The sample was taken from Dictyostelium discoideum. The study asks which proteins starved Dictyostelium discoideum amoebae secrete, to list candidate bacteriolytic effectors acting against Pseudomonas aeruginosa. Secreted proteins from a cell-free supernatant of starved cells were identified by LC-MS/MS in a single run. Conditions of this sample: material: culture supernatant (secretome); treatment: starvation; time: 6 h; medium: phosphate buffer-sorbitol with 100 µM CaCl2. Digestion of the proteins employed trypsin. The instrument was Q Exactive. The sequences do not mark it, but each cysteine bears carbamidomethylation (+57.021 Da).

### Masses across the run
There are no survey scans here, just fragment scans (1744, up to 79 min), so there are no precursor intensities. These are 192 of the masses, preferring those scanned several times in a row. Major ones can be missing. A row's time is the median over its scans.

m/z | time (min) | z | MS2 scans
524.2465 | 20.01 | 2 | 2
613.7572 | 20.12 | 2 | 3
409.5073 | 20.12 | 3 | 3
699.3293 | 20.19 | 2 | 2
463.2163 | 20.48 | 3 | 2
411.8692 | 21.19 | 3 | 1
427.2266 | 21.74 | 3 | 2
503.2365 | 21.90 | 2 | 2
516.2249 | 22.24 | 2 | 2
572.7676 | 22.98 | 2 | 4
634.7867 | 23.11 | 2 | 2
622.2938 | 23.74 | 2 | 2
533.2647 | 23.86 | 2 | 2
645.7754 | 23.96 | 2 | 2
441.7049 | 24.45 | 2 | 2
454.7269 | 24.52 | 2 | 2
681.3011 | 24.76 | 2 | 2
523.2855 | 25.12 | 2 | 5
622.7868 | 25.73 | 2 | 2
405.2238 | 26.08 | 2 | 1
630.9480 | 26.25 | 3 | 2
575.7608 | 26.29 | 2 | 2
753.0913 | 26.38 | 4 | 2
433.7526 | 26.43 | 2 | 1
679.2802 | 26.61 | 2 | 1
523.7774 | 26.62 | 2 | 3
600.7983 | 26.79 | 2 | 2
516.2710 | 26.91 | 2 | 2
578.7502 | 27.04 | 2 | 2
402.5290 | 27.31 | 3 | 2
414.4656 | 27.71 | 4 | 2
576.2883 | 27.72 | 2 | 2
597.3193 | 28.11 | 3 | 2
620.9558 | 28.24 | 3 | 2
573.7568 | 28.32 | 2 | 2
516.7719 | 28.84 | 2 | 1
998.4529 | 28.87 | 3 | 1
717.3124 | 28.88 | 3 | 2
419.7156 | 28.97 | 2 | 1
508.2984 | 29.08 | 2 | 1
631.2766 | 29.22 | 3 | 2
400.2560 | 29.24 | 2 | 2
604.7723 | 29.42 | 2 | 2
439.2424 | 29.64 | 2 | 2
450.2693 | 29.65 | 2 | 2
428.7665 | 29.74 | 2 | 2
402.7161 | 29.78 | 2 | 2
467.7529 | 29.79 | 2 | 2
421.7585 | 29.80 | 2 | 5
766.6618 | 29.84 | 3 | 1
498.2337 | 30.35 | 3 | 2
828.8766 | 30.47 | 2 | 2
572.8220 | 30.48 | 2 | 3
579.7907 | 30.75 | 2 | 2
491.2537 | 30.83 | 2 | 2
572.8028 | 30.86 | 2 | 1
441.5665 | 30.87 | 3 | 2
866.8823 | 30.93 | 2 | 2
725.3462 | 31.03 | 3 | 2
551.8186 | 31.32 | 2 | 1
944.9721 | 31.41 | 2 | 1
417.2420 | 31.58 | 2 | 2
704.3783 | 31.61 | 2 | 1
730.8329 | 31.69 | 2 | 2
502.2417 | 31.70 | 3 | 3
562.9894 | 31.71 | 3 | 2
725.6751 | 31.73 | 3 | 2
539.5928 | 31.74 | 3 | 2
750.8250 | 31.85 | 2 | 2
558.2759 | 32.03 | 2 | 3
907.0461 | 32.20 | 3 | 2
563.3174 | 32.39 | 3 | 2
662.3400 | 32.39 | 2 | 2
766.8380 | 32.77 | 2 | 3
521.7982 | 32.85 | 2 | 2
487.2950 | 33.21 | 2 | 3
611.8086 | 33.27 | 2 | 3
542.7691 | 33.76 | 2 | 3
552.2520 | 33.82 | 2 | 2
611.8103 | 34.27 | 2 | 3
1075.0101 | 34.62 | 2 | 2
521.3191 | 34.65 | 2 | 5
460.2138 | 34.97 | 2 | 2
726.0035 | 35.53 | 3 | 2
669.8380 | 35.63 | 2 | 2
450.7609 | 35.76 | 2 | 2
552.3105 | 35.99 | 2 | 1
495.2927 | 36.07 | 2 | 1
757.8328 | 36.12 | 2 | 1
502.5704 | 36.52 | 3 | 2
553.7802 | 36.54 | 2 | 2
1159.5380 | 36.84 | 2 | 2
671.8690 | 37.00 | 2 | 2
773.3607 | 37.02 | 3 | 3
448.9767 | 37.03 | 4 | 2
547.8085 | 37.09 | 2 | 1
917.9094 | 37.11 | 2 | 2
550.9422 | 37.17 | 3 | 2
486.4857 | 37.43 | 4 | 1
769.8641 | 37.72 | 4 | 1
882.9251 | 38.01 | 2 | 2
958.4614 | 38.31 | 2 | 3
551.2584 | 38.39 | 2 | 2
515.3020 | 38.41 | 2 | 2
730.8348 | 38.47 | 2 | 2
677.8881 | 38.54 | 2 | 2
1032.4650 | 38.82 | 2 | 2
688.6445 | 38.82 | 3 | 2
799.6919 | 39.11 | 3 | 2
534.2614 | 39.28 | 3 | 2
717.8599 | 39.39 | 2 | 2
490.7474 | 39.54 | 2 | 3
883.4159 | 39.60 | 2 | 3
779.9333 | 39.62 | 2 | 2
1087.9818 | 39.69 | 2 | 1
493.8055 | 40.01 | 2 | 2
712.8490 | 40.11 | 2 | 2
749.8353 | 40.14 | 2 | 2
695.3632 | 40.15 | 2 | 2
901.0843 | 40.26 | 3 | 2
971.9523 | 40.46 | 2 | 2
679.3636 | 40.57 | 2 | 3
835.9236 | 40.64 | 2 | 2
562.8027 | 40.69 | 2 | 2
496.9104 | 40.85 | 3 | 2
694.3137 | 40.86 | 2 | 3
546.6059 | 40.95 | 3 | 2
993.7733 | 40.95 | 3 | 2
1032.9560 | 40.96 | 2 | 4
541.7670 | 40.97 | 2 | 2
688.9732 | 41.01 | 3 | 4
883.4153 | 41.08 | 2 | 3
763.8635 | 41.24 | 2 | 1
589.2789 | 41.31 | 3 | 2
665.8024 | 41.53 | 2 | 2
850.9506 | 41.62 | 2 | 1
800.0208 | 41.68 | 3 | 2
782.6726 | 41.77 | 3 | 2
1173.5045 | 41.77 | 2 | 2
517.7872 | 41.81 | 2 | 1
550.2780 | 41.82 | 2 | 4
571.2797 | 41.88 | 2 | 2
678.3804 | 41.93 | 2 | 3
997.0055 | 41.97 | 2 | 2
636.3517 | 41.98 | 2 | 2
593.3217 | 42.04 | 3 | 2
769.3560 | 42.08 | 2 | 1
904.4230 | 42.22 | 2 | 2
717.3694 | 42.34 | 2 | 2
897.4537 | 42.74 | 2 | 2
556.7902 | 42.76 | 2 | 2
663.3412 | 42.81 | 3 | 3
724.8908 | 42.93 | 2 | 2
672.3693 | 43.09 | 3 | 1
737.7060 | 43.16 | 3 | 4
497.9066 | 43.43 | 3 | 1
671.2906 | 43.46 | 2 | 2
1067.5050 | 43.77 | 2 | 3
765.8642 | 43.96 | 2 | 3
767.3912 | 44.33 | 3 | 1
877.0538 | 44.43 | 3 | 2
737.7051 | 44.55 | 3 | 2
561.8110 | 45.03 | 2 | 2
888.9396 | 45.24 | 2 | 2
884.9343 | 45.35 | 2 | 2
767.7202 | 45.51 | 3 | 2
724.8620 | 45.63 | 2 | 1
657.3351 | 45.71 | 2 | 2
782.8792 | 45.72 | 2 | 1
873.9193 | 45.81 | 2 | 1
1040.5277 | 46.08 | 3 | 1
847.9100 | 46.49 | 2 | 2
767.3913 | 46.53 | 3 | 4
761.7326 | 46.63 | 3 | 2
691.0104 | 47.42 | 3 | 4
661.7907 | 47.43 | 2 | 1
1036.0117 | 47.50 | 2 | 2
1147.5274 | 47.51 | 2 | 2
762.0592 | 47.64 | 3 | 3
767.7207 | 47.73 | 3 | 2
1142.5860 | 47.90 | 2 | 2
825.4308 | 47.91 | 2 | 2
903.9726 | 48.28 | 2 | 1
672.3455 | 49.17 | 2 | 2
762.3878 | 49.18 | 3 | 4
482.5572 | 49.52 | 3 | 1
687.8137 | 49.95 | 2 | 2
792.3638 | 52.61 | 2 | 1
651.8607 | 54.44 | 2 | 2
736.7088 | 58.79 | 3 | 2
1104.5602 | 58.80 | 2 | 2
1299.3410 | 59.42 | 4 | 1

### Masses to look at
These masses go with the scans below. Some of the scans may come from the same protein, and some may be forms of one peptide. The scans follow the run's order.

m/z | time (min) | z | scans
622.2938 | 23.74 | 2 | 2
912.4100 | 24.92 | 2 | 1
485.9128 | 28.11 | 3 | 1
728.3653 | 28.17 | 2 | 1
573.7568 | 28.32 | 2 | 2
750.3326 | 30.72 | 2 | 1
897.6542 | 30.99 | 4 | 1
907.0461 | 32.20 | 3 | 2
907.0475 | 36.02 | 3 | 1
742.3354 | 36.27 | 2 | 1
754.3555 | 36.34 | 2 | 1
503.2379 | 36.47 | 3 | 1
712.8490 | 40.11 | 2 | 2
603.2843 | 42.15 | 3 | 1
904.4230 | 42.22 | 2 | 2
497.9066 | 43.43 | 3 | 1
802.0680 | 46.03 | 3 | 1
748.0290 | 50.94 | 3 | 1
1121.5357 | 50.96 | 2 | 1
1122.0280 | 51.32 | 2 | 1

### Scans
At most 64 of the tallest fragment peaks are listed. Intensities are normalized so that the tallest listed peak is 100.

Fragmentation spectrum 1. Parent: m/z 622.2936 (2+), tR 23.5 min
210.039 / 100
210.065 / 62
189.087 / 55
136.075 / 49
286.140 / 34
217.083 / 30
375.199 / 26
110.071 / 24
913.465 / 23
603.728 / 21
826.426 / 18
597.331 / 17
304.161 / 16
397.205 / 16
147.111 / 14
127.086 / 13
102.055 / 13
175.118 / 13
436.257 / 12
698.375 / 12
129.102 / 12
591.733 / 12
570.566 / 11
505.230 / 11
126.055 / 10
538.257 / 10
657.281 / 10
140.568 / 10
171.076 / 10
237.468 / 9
Annotation: 147.111 (y1 +K); 397.205 (y3 +SY); 597.331 (y5 +LS); 698.375 (y6 +T); 826.426 (y8 +GA); 913.465 (y9 +S); 217.083 (b2 +SE); 129.102 (y1-H2O); 189.087 (a2); 102.055 (E immonium); 136.075 (Y immonium)
Plausible peptides:
1. SENSGATLSSYK	secure

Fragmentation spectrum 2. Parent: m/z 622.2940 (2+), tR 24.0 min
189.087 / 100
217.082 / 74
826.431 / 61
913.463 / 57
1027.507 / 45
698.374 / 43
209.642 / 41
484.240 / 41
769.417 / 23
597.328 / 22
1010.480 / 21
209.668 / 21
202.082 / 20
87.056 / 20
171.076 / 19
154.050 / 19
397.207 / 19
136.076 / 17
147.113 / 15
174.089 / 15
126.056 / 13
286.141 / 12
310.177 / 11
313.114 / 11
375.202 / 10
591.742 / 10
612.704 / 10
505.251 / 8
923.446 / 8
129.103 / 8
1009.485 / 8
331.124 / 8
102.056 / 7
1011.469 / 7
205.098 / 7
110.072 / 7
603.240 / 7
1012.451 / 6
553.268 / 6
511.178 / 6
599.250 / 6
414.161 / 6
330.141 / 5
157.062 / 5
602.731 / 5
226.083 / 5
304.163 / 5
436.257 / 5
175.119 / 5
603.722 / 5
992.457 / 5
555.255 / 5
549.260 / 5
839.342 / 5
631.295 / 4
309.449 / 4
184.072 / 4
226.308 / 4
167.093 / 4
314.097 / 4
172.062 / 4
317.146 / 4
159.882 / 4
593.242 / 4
Same precursor as scan 1. Shared peaks include scan 1's b2, y1, y3, y5, y6, y8 and y9.
Annotation: 147.113 (y1 +K); 310.177 (y2 +Y); 397.207 (y3 +S); 484.240 (y4 +S); 597.328 (y5 +L); 698.374 (y6 +T); 769.417 (y7 +A); 826.431 (y8 +G); 913.463 (y9 +S); 1027.507 (y10 +N); 217.082 (b2 +SE); 331.124 (b3 +N); 129.103 (y1-H2O); 1009.485 (y10-H2O); 1010.480 (y10-NH3); 505.251 (y10-H2O^2); 313.114 (b3-H2O); 314.097 (b3-NH3); 189.087 (a2); 174.089 (NS-CO internal); 184.072 (NS-H2O internal); 202.082 (NS internal); 317.146 (SGAT internal); 330.141 (NSGA internal); 87.056 (N immonium); 102.056 (E immonium); 136.076 (Y immonium)
Plausible peptides:
1. SENSGATLSSYK	secure

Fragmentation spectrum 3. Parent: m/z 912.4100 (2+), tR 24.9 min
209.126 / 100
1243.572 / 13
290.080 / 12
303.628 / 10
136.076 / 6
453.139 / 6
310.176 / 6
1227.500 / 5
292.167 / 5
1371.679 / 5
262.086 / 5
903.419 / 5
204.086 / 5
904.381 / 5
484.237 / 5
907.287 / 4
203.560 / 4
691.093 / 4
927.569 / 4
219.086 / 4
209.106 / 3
Annotation: 310.176 (y2 +YK); 484.237 (y4 +SS); 1243.572 (y12); 1371.679 (y13 +K); 290.080 (b2 +CE); 453.139 (b3 +Y); 1227.500 (b11); 292.167 (y2-H2O); 262.086 (a2); 903.419 (p-H2O^2); 136.076 (Y immonium)
Plausible peptides:
1. CEYKSENSGATLSSYK	probable

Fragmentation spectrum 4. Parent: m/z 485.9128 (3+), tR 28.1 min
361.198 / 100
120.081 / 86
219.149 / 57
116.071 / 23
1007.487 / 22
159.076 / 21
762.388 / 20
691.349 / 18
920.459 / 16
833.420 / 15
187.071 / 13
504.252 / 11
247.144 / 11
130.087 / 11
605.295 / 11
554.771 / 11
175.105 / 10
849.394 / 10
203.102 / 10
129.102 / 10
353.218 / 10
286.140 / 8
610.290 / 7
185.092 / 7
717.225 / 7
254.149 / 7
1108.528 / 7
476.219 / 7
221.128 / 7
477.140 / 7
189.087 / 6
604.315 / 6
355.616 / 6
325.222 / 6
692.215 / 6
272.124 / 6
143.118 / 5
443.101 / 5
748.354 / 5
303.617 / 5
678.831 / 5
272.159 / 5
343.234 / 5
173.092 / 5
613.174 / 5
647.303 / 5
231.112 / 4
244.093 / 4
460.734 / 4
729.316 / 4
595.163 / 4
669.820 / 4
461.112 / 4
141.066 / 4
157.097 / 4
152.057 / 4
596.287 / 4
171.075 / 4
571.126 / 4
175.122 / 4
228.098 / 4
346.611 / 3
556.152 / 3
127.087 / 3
Annotation: 175.122 (y1 +R); 361.198 (y2 +W); 476.219 (y3 +D); 604.315 (y4 +K); 691.349 (y5 +S); 762.388 (y6 +A); 833.420 (y7 +A); 920.459 (y8 +S); 460.734 (y8^2); 1007.487 (y9 +S); 504.252 (y9^2); 1108.528 (y10 +T); 554.771 (y10^2); 605.295 (y11^2 +T); 678.831 (y12^2 +F); 247.144 (b2 +VF); 596.287 (y11-H2O^2); 669.820 (y12-H2O^2); 219.149 (a2); 141.066 (SA-H2O internal); 159.076 (SA internal); 171.075 (TS-H2O internal); 175.105 (TT-CO internal); 185.092 (TT-H2O internal); 189.087 (TS internal); 203.102 (TT internal); 120.081 (F immonium)
Plausible peptides:
1. VFTTSSAASKDWR	secure

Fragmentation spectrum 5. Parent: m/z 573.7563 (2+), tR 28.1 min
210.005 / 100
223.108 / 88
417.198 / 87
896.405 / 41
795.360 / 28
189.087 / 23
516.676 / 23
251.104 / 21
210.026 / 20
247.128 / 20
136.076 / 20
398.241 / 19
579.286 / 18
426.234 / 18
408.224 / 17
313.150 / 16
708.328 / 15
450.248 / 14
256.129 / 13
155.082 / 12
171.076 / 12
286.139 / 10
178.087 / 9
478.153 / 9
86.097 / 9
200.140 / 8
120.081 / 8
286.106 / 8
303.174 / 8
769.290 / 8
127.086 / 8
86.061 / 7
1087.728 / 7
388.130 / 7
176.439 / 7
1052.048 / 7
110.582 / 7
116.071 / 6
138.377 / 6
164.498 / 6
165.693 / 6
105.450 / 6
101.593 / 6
Annotation: 303.174 (y3 +GAR); 450.248 (y4 +F); 579.286 (y5 +E); 708.328 (y6 +E); 795.360 (y7 +S); 896.405 (y8 +T); 251.104 (b2 +SY); 223.108 (a2); 120.081 (F immonium); 136.076 (Y immonium)
Plausible peptides:
1. SYTSEEFGAR	secure

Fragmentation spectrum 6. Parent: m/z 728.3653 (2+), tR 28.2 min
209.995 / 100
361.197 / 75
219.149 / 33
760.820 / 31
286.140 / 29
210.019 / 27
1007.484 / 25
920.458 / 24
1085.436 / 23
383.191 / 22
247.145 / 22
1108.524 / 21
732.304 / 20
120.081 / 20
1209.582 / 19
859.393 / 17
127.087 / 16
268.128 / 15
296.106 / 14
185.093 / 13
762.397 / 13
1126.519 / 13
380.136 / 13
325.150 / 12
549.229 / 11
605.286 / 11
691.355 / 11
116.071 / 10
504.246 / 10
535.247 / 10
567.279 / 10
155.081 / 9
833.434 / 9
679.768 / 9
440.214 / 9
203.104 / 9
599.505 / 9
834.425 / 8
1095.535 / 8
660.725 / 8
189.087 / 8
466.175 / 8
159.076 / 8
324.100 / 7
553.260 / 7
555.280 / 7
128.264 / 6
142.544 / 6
The same neutral mass as scan 4, at another charge and at about the same time. Recurring here: that scan's y5, y6, y7, y8, y9, y9^2, y10 and y11^2.
Annotation: 361.197 (y2 +WR); 691.355 (y5 +SKD); 762.397 (y6 +A); 833.434 (y7 +A); 920.458 (y8 +S); 1007.484 (y9 +S); 504.246 (y9^2); 1108.524 (y10 +T); 1209.582 (y11 +T); 605.286 (y11^2); 247.145 (b2 +VF); 1095.535 (b11); 219.149 (a2); 120.081 (F immonium)
Plausible peptides:
1. VFTTSSAASKDWR	secure

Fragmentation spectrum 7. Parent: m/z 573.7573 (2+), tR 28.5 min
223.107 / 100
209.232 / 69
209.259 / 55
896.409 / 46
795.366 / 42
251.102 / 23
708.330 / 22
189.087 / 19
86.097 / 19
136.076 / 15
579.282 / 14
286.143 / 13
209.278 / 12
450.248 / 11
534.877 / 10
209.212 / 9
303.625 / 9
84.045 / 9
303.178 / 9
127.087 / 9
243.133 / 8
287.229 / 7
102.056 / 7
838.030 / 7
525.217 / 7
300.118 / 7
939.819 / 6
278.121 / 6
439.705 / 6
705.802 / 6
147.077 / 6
The same precursor as scan 5 and at about the same time. Shared peaks include scan 5's b2, y3, y4, y5, y6, y7 and y8.
Annotation: 303.178 (y3 +GAR); 450.248 (y4 +F); 579.282 (y5 +E); 708.330 (y6 +E); 795.366 (y7 +S); 896.409 (y8 +T); 251.102 (b2 +SY); 439.705 (y8-H2O^2); 223.107 (a2); 189.087 (TS internal); 84.045 (E-H2O immonium); 102.056 (E immonium); 136.076 (Y immonium)
Plausible peptides:
1. SYTSEEFGAR	secure

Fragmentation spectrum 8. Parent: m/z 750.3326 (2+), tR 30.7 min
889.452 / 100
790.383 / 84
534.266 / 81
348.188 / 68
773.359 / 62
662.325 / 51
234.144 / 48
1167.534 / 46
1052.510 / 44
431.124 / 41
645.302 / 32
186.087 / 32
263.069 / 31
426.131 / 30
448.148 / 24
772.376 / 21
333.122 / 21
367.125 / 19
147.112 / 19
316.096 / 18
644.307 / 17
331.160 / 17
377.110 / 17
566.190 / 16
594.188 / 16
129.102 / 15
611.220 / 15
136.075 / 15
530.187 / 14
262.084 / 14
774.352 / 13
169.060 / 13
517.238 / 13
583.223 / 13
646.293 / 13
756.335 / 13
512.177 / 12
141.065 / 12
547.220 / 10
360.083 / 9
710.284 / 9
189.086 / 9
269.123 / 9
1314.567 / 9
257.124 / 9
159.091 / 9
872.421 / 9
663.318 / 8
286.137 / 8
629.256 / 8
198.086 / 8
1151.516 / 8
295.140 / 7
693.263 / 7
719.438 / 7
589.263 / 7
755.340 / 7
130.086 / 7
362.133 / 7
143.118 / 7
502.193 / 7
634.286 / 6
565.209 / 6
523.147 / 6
Annotation: 147.112 (y1 +K); 234.144 (y2 +S); 348.188 (y3 +N); 534.266 (y4 +W); 662.325 (y5 +Q); 790.383 (y6 +Q); 889.452 (y7 +V); 1052.510 (y8 +Y); 1167.534 (y9 +D); 1314.567 (y10 +M(ox)); 186.087 (b2 +AN); 333.122 (b3 +M(ox)); 448.148 (b4 +D); 710.284 (b6 +YV); 129.102 (y1-H2O); 130.086 (y1-NH3); 331.160 (y3-NH3); 517.238 (y4-NH3); 645.302 (y5-NH3); 772.376 (y6-H2O); 773.359 (y6-NH3); 872.421 (y7-NH3); 169.060 (b2-NH3); 269.123 (b3-CH4SO); 316.096 (b3-NH3); 431.124 (b4-NH3); 594.188 (b5-NH3); 257.124 (QQ internal); 262.084 (NM(ox) internal); 263.069 (M(ox)D internal); 377.110 (NM(ox)D internal); 426.131 (M(ox)DY internal); 136.075 (Y immonium); 159.091 (W immonium)
Plausible peptides:
1. ANM(ox)DYVQQWNSK	secure

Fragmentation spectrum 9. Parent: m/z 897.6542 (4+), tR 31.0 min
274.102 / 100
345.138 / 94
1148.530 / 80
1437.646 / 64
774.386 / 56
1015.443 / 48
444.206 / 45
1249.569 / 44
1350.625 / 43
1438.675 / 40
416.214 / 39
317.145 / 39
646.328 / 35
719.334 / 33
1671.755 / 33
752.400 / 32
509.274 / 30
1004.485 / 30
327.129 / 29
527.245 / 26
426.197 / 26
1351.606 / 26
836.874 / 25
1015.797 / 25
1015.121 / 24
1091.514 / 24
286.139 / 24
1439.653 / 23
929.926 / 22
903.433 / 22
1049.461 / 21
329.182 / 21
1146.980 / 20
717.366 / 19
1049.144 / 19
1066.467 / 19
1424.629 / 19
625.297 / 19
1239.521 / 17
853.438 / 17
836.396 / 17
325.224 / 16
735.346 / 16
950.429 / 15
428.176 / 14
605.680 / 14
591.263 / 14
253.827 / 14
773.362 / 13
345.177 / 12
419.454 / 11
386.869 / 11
Annotation: 509.274 (y4); 646.328 (y5 +H); 717.366 (y6 +A); 774.386 (y7 +G); 903.433 (y8 +E); 1004.485 (y9 +T); 1091.514 (y10 +S); 1148.530 (y11 +G); 1249.569 (y12 +T); 625.297 (y12^2); 1350.625 (y13 +T); 1437.646 (y14 +S); 719.334 (y14^2); 1671.755 (y16 +SF); 836.396 (y16^2); 1066.467 (y20^2); 1015.121 (y28^3); 274.102 (b3 +SEG); 345.138 (b4 +A); 444.206 (b5 +V); 345.177 (y3-NH3); 327.129 (b4-H2O); 426.197 (b5-H2O); 527.245 (b6-H2O); 1438.675 (b14-H2O); 1439.653 (b14-NH3); 317.145 (a4); 416.214 (a5); 325.224 (PVK internal); 329.182 (GAVT internal)
Plausible peptides:
1. SEGAVTPVKNQGQCGGCWSFSTTGSTEGAHFQSK	secure

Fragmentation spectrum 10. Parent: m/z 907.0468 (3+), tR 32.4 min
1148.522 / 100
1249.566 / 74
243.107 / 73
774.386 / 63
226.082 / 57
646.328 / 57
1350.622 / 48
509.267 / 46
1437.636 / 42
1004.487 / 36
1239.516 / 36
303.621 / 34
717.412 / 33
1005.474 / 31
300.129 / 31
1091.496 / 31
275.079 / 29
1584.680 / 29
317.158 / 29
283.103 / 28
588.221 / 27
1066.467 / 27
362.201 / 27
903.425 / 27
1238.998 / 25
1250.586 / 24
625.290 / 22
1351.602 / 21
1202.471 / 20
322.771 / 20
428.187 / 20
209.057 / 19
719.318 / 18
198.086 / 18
Compared with scan 9, this peptide measures about 868.47 Da lighter. Shared peaks include that scan's y10, y11, y12, y12^2, y13, y14, y14^2 and y20^2.
Annotation: 362.201 (y3 +QSK); 509.267 (y4 +F); 646.328 (y5 +H); 774.386 (y7 +GA); 903.425 (y8 +E); 1004.487 (y9 +T); 1091.496 (y10 +S); 1148.522 (y11 +G); 1249.566 (y12 +T); 625.290 (y12^2); 1350.622 (y13 +T); 1437.636 (y14 +S); 719.318 (y14^2); 1066.467 (y20^2); 1238.998 (y23^2 +GQC); 243.107 (b2 +NQ); 300.129 (b3 +G); 428.187 (b4 +Q); 588.221 (b5 +C); 226.082 (b2-NH3); 283.103 (b3-NH3); 275.079 (CGG internal)
Plausible peptides:
1. NQGQCGGCWSFSTTGSTEGAHFQSK	secure

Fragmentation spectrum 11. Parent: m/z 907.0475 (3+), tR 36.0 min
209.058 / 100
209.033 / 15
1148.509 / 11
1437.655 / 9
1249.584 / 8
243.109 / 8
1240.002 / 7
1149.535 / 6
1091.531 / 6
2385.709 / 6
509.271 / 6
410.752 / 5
Same precursor as scan 10, but 4 min later. Shared peaks include scan 10's b2, y4, y12 and y14.
Annotation: 509.271 (y4); 1249.584 (y12); 1437.655 (y14 +ST); 243.109 (b2 +NQ)
Plausible peptides:
1. NQGQCGGCWSFSTTGSTEGAHFQSK	uncertain

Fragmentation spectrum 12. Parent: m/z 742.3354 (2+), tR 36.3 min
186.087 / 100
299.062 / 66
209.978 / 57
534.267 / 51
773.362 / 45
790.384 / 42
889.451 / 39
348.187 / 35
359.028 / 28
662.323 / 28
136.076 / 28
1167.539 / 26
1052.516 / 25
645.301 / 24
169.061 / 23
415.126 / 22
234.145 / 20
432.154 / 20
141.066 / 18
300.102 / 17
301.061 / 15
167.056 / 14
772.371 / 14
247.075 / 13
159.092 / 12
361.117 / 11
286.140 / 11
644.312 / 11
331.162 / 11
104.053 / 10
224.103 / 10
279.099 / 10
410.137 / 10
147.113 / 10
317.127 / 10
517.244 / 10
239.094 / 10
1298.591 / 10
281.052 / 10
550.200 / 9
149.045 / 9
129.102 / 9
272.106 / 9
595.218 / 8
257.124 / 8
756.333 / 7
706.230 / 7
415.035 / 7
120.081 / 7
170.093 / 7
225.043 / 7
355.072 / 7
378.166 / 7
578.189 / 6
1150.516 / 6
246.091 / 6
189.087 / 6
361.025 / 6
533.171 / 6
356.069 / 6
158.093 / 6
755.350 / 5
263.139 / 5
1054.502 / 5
Compared with scan 8, the neutral mass is about 15.99 Da lighter. The peaks in common include scan 8's y2, y3, y4, y5, y6, y7, y8 and y9. Moved by the same mass: that scan's b3 to 317.127, b4 to 432.154, y10 to 1298.591.
Annotation: 147.113 (y1 +K); 234.145 (y2 +S); 348.187 (y3 +N); 534.267 (y4 +W); 662.323 (y5 +Q); 790.384 (y6 +Q); 889.451 (y7 +V); 1052.516 (y8 +Y); 1167.539 (y9 +D); 1298.591 (y10 +M); 186.087 (b2 +AN); 317.127 (b3 +M); 432.154 (b4 +D); 595.218 (b5 +Y); 129.102 (y1-H2O); 331.162 (y3-NH3); 517.244 (y4-NH3); 644.312 (y5-H2O); 645.301 (y5-NH3); 772.371 (y6-H2O); 773.362 (y6-NH3); 1150.516 (y9-NH3); 169.061 (b2-NH3); 300.102 (b3-NH3); 415.126 (b4-NH3); 578.189 (b5-NH3); 158.093 (a2); 246.091 (NM internal); 247.075 (MD internal); 257.124 (QQ internal); 263.139 (YV internal); 279.099 (DY internal); 361.117 (NMD internal); 378.166 (DYV internal); 410.137 (MDY internal); 104.053 (M immonium); 136.076 (Y immonium); 159.092 (W immonium)
Plausible peptides:
1. ANMDYVQQWNSK	secure

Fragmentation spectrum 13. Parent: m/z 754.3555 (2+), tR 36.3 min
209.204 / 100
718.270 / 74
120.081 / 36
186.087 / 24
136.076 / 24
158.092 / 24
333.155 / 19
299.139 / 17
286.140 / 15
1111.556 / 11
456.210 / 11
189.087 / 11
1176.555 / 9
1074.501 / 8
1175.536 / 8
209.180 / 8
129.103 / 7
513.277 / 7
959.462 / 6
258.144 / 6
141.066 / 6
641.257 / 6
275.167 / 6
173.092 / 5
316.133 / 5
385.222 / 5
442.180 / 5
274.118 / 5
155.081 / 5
Annotation: 275.167 (y2 +QK); 513.277 (y4 +TH); 959.462 (y7 +WM(ox)I); 1074.501 (y8 +D); 1175.536 (y9 +T); 186.087 (b2 +NA); 333.155 (b3 +F); 129.103 (y1-H2O); 258.144 (y2-NH3); 1111.556 (y9-CH4SO); 316.133 (b3-NH3); 718.270 (b6-NH3); 158.092 (a2); 120.081 (F immonium)
Plausible peptides:
1. NAFTDWM(ox)ITHQK	secure

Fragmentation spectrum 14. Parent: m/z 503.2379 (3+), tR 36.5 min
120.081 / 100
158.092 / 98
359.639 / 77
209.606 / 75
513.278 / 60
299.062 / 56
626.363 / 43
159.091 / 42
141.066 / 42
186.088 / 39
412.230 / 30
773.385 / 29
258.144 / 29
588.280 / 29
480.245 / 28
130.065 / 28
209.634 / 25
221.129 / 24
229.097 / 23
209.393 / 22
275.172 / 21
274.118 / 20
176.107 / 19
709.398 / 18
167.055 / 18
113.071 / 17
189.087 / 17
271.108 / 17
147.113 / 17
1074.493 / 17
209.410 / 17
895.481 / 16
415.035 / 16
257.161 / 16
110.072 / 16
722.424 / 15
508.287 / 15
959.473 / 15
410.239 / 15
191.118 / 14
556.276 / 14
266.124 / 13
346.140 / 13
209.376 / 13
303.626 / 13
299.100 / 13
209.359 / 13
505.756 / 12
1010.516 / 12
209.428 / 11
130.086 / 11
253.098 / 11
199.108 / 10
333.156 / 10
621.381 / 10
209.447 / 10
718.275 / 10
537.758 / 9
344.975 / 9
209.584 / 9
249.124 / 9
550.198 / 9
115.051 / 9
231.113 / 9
Same neutral mass as scan 13, at another charge and at about the same time. Recurring here: scan 13's b2, b3, y2, y4 and y7.
Annotation: 147.113 (y1 +K); 275.172 (y2 +Q); 412.230 (y3 +H); 513.278 (y4 +T); 626.363 (y5 +I); 959.473 (y7 +WM(ox)); 480.245 (y7^2); 537.758 (y8^2 +D); 588.280 (y9^2 +T); 186.088 (b2 +NA); 333.156 (b3 +F); 130.086 (y1-NH3); 257.161 (y2-H2O); 258.144 (y2-NH3); 709.398 (y6-CH4SO); 895.481 (y7-CH4SO); 505.756 (y8-CH4SO^2); 158.092 (a2); 221.129 (FT-CO internal); 231.113 (FT-H2O internal); 249.124 (FT internal); 266.124 (HQ internal); 550.198 (TDWM(ox) internal); 110.072 (H immonium); 120.081 (F immonium); 159.091 (W immonium)
Plausible peptides:
1. NAFTDWM(ox)ITHQK	secure

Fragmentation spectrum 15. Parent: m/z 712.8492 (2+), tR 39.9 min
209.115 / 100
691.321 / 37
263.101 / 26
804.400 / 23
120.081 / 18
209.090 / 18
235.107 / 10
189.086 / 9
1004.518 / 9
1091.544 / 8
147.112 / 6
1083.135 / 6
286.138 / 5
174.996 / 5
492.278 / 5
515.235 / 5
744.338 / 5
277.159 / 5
Annotation: 147.112 (y1 +K); 691.321 (y6); 804.400 (y7 +I); 1004.518 (y9 +SL); 1091.544 (y10 +S); 263.101 (b2 +FD); 235.107 (a2); 120.081 (F immonium)
Plausible peptides:
1. FDASSLIGTQEEK	secure

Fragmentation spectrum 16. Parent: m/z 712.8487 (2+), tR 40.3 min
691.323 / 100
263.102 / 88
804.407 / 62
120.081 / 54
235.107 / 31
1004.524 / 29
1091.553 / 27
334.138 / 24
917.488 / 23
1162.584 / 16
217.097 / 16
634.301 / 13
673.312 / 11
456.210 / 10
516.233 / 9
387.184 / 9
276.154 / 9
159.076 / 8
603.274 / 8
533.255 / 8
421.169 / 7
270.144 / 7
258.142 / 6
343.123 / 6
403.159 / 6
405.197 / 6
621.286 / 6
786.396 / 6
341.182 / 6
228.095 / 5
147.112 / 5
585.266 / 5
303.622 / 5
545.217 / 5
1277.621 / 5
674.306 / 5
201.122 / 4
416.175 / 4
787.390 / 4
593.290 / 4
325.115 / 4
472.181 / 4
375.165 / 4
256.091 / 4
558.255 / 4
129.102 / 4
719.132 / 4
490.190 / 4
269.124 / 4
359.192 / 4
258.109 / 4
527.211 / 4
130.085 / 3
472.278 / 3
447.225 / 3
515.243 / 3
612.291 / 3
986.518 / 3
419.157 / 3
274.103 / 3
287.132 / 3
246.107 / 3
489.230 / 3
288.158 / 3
The same precursor as scan 15 and at about the same time. Shared peaks include that scan's b2, y1, y6, y7, y9 and y10.
Annotation: 147.112 (y1 +K); 276.154 (y2 +E); 405.197 (y3 +E); 533.255 (y4 +Q); 634.301 (y5 +T); 691.323 (y6 +G); 804.407 (y7 +I); 917.488 (y8 +L); 1004.524 (y9 +S); 1091.553 (y10 +S); 1162.584 (y11 +A); 1277.621 (y12 +D); 263.102 (b2 +FD); 334.138 (b3 +A); 421.169 (b4 +S); 621.286 (b6 +SL); 129.102 (y1-H2O); 130.085 (y1-NH3); 258.142 (y2-H2O); 387.184 (y3-H2O); 515.243 (y4-H2O); 516.233 (y4-NH3); 673.312 (y6-H2O); 786.396 (y7-H2O); 986.518 (y9-H2O); 403.159 (b4-H2O); 490.190 (b5-H2O); 603.274 (b6-H2O); 235.107 (a2); 593.290 (a6); 159.076 (AS internal); 201.122 (SL internal); 228.095 (ASS-H2O internal); 246.107 (ASS internal); 256.091 (DAS-H2O internal); 258.109 (QE internal); 269.124 (GTQ-H2O internal); 274.103 (DAS internal); 287.132 (GTQ internal); 359.192 (ASSL internal); 416.175 (GTQE internal); 120.081 (F immonium)
Plausible peptides:
1. FDASSLIGTQEEK	secure

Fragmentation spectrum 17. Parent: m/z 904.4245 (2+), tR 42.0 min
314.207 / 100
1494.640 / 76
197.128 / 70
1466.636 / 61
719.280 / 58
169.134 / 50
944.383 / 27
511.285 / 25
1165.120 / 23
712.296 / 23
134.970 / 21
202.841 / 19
Annotation: 314.207 (y3 +PVV); 944.383 (b8); 1494.640 (b14); 1466.636 (a14)
Plausible peptides:
1. NRDNNCGIASSASFPVV	uncertain

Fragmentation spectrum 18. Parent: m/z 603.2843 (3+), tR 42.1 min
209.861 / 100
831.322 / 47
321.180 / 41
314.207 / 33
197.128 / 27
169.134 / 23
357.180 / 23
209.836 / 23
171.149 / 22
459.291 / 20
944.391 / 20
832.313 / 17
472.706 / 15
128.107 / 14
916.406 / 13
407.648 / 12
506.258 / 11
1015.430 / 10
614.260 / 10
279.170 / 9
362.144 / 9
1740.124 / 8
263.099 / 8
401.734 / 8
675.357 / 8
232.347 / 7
Annotation: 314.207 (y3 +PVV); 614.260 (b5); 831.322 (b7 +CG); 944.391 (b8 +I); 472.706 (b8^2); 1015.430 (b9 +A); 407.648 (b7-NH3^2); 916.406 (a8)
Plausible peptides:
1. NRDNNCGIASSASFPVV	probable

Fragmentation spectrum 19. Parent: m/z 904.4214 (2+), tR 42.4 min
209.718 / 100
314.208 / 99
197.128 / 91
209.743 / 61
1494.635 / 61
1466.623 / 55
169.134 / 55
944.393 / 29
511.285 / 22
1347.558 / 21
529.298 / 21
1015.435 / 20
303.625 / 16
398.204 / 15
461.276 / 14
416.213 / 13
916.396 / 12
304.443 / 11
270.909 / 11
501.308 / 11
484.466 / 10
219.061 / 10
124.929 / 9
The same neutral mass as scan 18, in a different charge state and at about the same time. The peaks in common include scan 18's b8, b9 and y3.
Annotation: 314.208 (y3 +PVV); 461.276 (y4 +F); 944.393 (b8); 1015.435 (b9 +A); 1347.558 (b13); 1494.635 (b14 +F); 916.396 (a8)
Plausible peptides:
1. NRDNNCGIASSASFPVV	probable

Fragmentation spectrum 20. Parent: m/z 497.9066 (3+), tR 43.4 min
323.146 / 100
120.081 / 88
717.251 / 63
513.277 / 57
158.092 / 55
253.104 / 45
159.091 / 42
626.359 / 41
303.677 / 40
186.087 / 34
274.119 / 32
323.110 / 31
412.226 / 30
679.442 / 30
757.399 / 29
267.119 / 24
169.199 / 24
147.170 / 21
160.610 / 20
Relative to scan 14, this peptide measures about 15.99 Da lighter. Shared peaks include scan 14's b2, y3, y4 and y5.
Annotation: 412.226 (y3 +HQK); 513.277 (y4 +T); 626.359 (y5 +I); 757.399 (y6 +M); 186.087 (b2 +NA); 158.092 (a2); 120.081 (F immonium); 159.091 (W immonium)
Plausible peptides:
1. NAFTDWMITHQK	probable

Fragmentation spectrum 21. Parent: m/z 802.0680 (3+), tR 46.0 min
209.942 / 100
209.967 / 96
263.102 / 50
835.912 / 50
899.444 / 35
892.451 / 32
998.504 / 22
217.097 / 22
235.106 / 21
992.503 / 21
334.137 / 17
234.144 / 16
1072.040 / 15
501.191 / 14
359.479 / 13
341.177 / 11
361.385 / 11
Annotation: 234.144 (y2 +SK); 899.444 (y9); 998.504 (y10 +V); 835.912 (y16^2); 992.503 (y19^2 +SLI); 263.102 (b2 +FD); 334.137 (b3 +A); 892.451 (b9); 235.106 (a2)
Plausible peptides:
1. FDASSLIGTQEEKVFTTSSAASK	probable

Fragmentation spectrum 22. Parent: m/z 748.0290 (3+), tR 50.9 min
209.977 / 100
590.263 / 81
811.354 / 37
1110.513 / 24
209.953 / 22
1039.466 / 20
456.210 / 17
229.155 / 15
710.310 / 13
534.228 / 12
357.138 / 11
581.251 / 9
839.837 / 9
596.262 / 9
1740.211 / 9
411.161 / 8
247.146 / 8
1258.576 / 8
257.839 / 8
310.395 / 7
Annotation: 596.262 (y4); 710.310 (y5 +N); 811.354 (y6 +T); 1039.466 (y8 +DI); 1110.513 (y9 +A); 357.138 (b4-H2O); 456.210 (b5-H2O)
Plausible peptides:
1. GSETVLGLNNFADITNEEYR	probable

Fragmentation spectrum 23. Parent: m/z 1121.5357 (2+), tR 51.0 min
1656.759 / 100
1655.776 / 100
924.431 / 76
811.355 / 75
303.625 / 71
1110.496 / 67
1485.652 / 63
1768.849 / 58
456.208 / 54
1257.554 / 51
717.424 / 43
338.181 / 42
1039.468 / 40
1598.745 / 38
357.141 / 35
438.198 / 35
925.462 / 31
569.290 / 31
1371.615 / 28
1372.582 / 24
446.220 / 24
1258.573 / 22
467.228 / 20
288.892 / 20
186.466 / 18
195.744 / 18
Same neutral mass as scan 22, in a different charge state and at about the same time. The peaks in common include scan 22's y6, y8 and y9.
Annotation: 338.181 (y2 +YR); 467.228 (y3 +E); 811.355 (y6 +TNE); 924.431 (y7 +I); 1039.468 (y8 +D); 1110.496 (y9 +A); 1257.554 (y10 +F); 1371.615 (y11 +N); 1485.652 (y12 +N); 1598.745 (y13 +L); 1655.776 (y14 +G); 1768.849 (y15 +L); 925.462 (y16-H2O^2); 357.141 (b4-H2O); 456.208 (b5-H2O); 569.290 (b6-H2O)
Plausible peptides:
1. GSETVLGLNNFADITNEEYR	secure

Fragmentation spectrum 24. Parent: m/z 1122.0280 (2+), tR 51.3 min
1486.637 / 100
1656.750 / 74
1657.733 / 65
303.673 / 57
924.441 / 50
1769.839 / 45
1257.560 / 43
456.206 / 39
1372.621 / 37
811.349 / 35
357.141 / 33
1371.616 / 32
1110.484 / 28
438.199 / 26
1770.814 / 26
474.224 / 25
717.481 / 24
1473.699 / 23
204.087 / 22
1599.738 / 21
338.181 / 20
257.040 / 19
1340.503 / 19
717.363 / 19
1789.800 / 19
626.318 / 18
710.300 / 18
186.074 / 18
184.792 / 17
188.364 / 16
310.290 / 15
Relative to scan 23, the neutral mass is about 0.98 Da heavier. Recurring here: that scan's y2, y6, y7, y10 and y11. Moved by the same mass: that scan's y12 to 1486.637, y13 to 1599.738, y14 to 1656.750, y15 to 1769.839.
Annotation: 338.181 (y2 +YR); 710.300 (y5 +NEE); 811.349 (y6 +T); 924.441 (y7 +I); 1257.560 (y10 +FAD); 1371.616 (y11 +N); 1486.637 (y12 +N(deam)); 1599.738 (y13 +L); 1656.750 (y14 +G); 1769.839 (y15 +L); 474.224 (b5); 357.141 (b4-H2O); 456.206 (b5-H2O); 626.318 (b7-H2O); 1372.621 (y11 isotope)
Plausible peptides:
1. GSETVLGLN(deam)NFADITNEEYR	uncertain
2. GSETVLGLNN(deam)FADITNEEYR	uncertain

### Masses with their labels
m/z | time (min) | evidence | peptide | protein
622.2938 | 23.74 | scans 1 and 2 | SENSGATLSSYK | cprE
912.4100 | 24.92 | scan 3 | CEYKSENSGATLSSYK | cprE
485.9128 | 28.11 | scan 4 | VFTTSSAASKDWR | cprE
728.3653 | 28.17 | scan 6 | VFTTSSAASKDWR | cprE
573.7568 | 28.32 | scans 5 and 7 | SYTSEEFGAR | cprE
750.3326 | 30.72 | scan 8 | ANM(ox)DYVQQWNSK | cprE
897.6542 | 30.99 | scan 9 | SEGAVTPVKNQGQCGGCWSFSTTGSTEGAHFQSK | cprE
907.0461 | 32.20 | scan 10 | NQGQCGGCWSFSTTGSTEGAHFQSK | cprE
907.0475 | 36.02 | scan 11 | NQGQCGGCWSFSTTGSTEGAHFQSK (uncertain) | cprE, if the peptide is right
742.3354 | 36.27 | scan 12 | ANMDYVQQWNSK | cprE
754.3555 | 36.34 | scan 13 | NAFTDWM(ox)ITHQK | cprE
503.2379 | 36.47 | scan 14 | NAFTDWM(ox)ITHQK | cprE
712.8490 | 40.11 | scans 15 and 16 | FDASSLIGTQEEK | cprE
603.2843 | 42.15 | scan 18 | NRDNNCGIASSASFPVV | cprE
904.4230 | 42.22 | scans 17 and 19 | NRDNNCGIASSASFPVV | cprE
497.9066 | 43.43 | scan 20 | NAFTDWMITHQK | cprE
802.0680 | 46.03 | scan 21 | FDASSLIGTQEEKVFTTSSAASK | cprE
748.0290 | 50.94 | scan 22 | GSETVLGLNNFADITNEEYR | cprE
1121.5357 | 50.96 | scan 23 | GSETVLGLNNFADITNEEYR | cprE
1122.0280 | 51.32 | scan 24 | GSETVLGLN(deam)NFADITNEEYR (site uncertain) | cprE

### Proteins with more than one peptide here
- Scans 1, 2, 3, 4, 5, 6, 7, 8, 9, 10, 12, 13, 14, 15, 16, 18, 19, 20, 21, 22, 23 and 24: 12 peptides of Cysteine proteinase 5 (cprE, P54640). These scans cover residues 28-49, 55-86, 94-153, 207-222 and 328-344 of its 344 residues. Scans 11 and 17 may belong here too.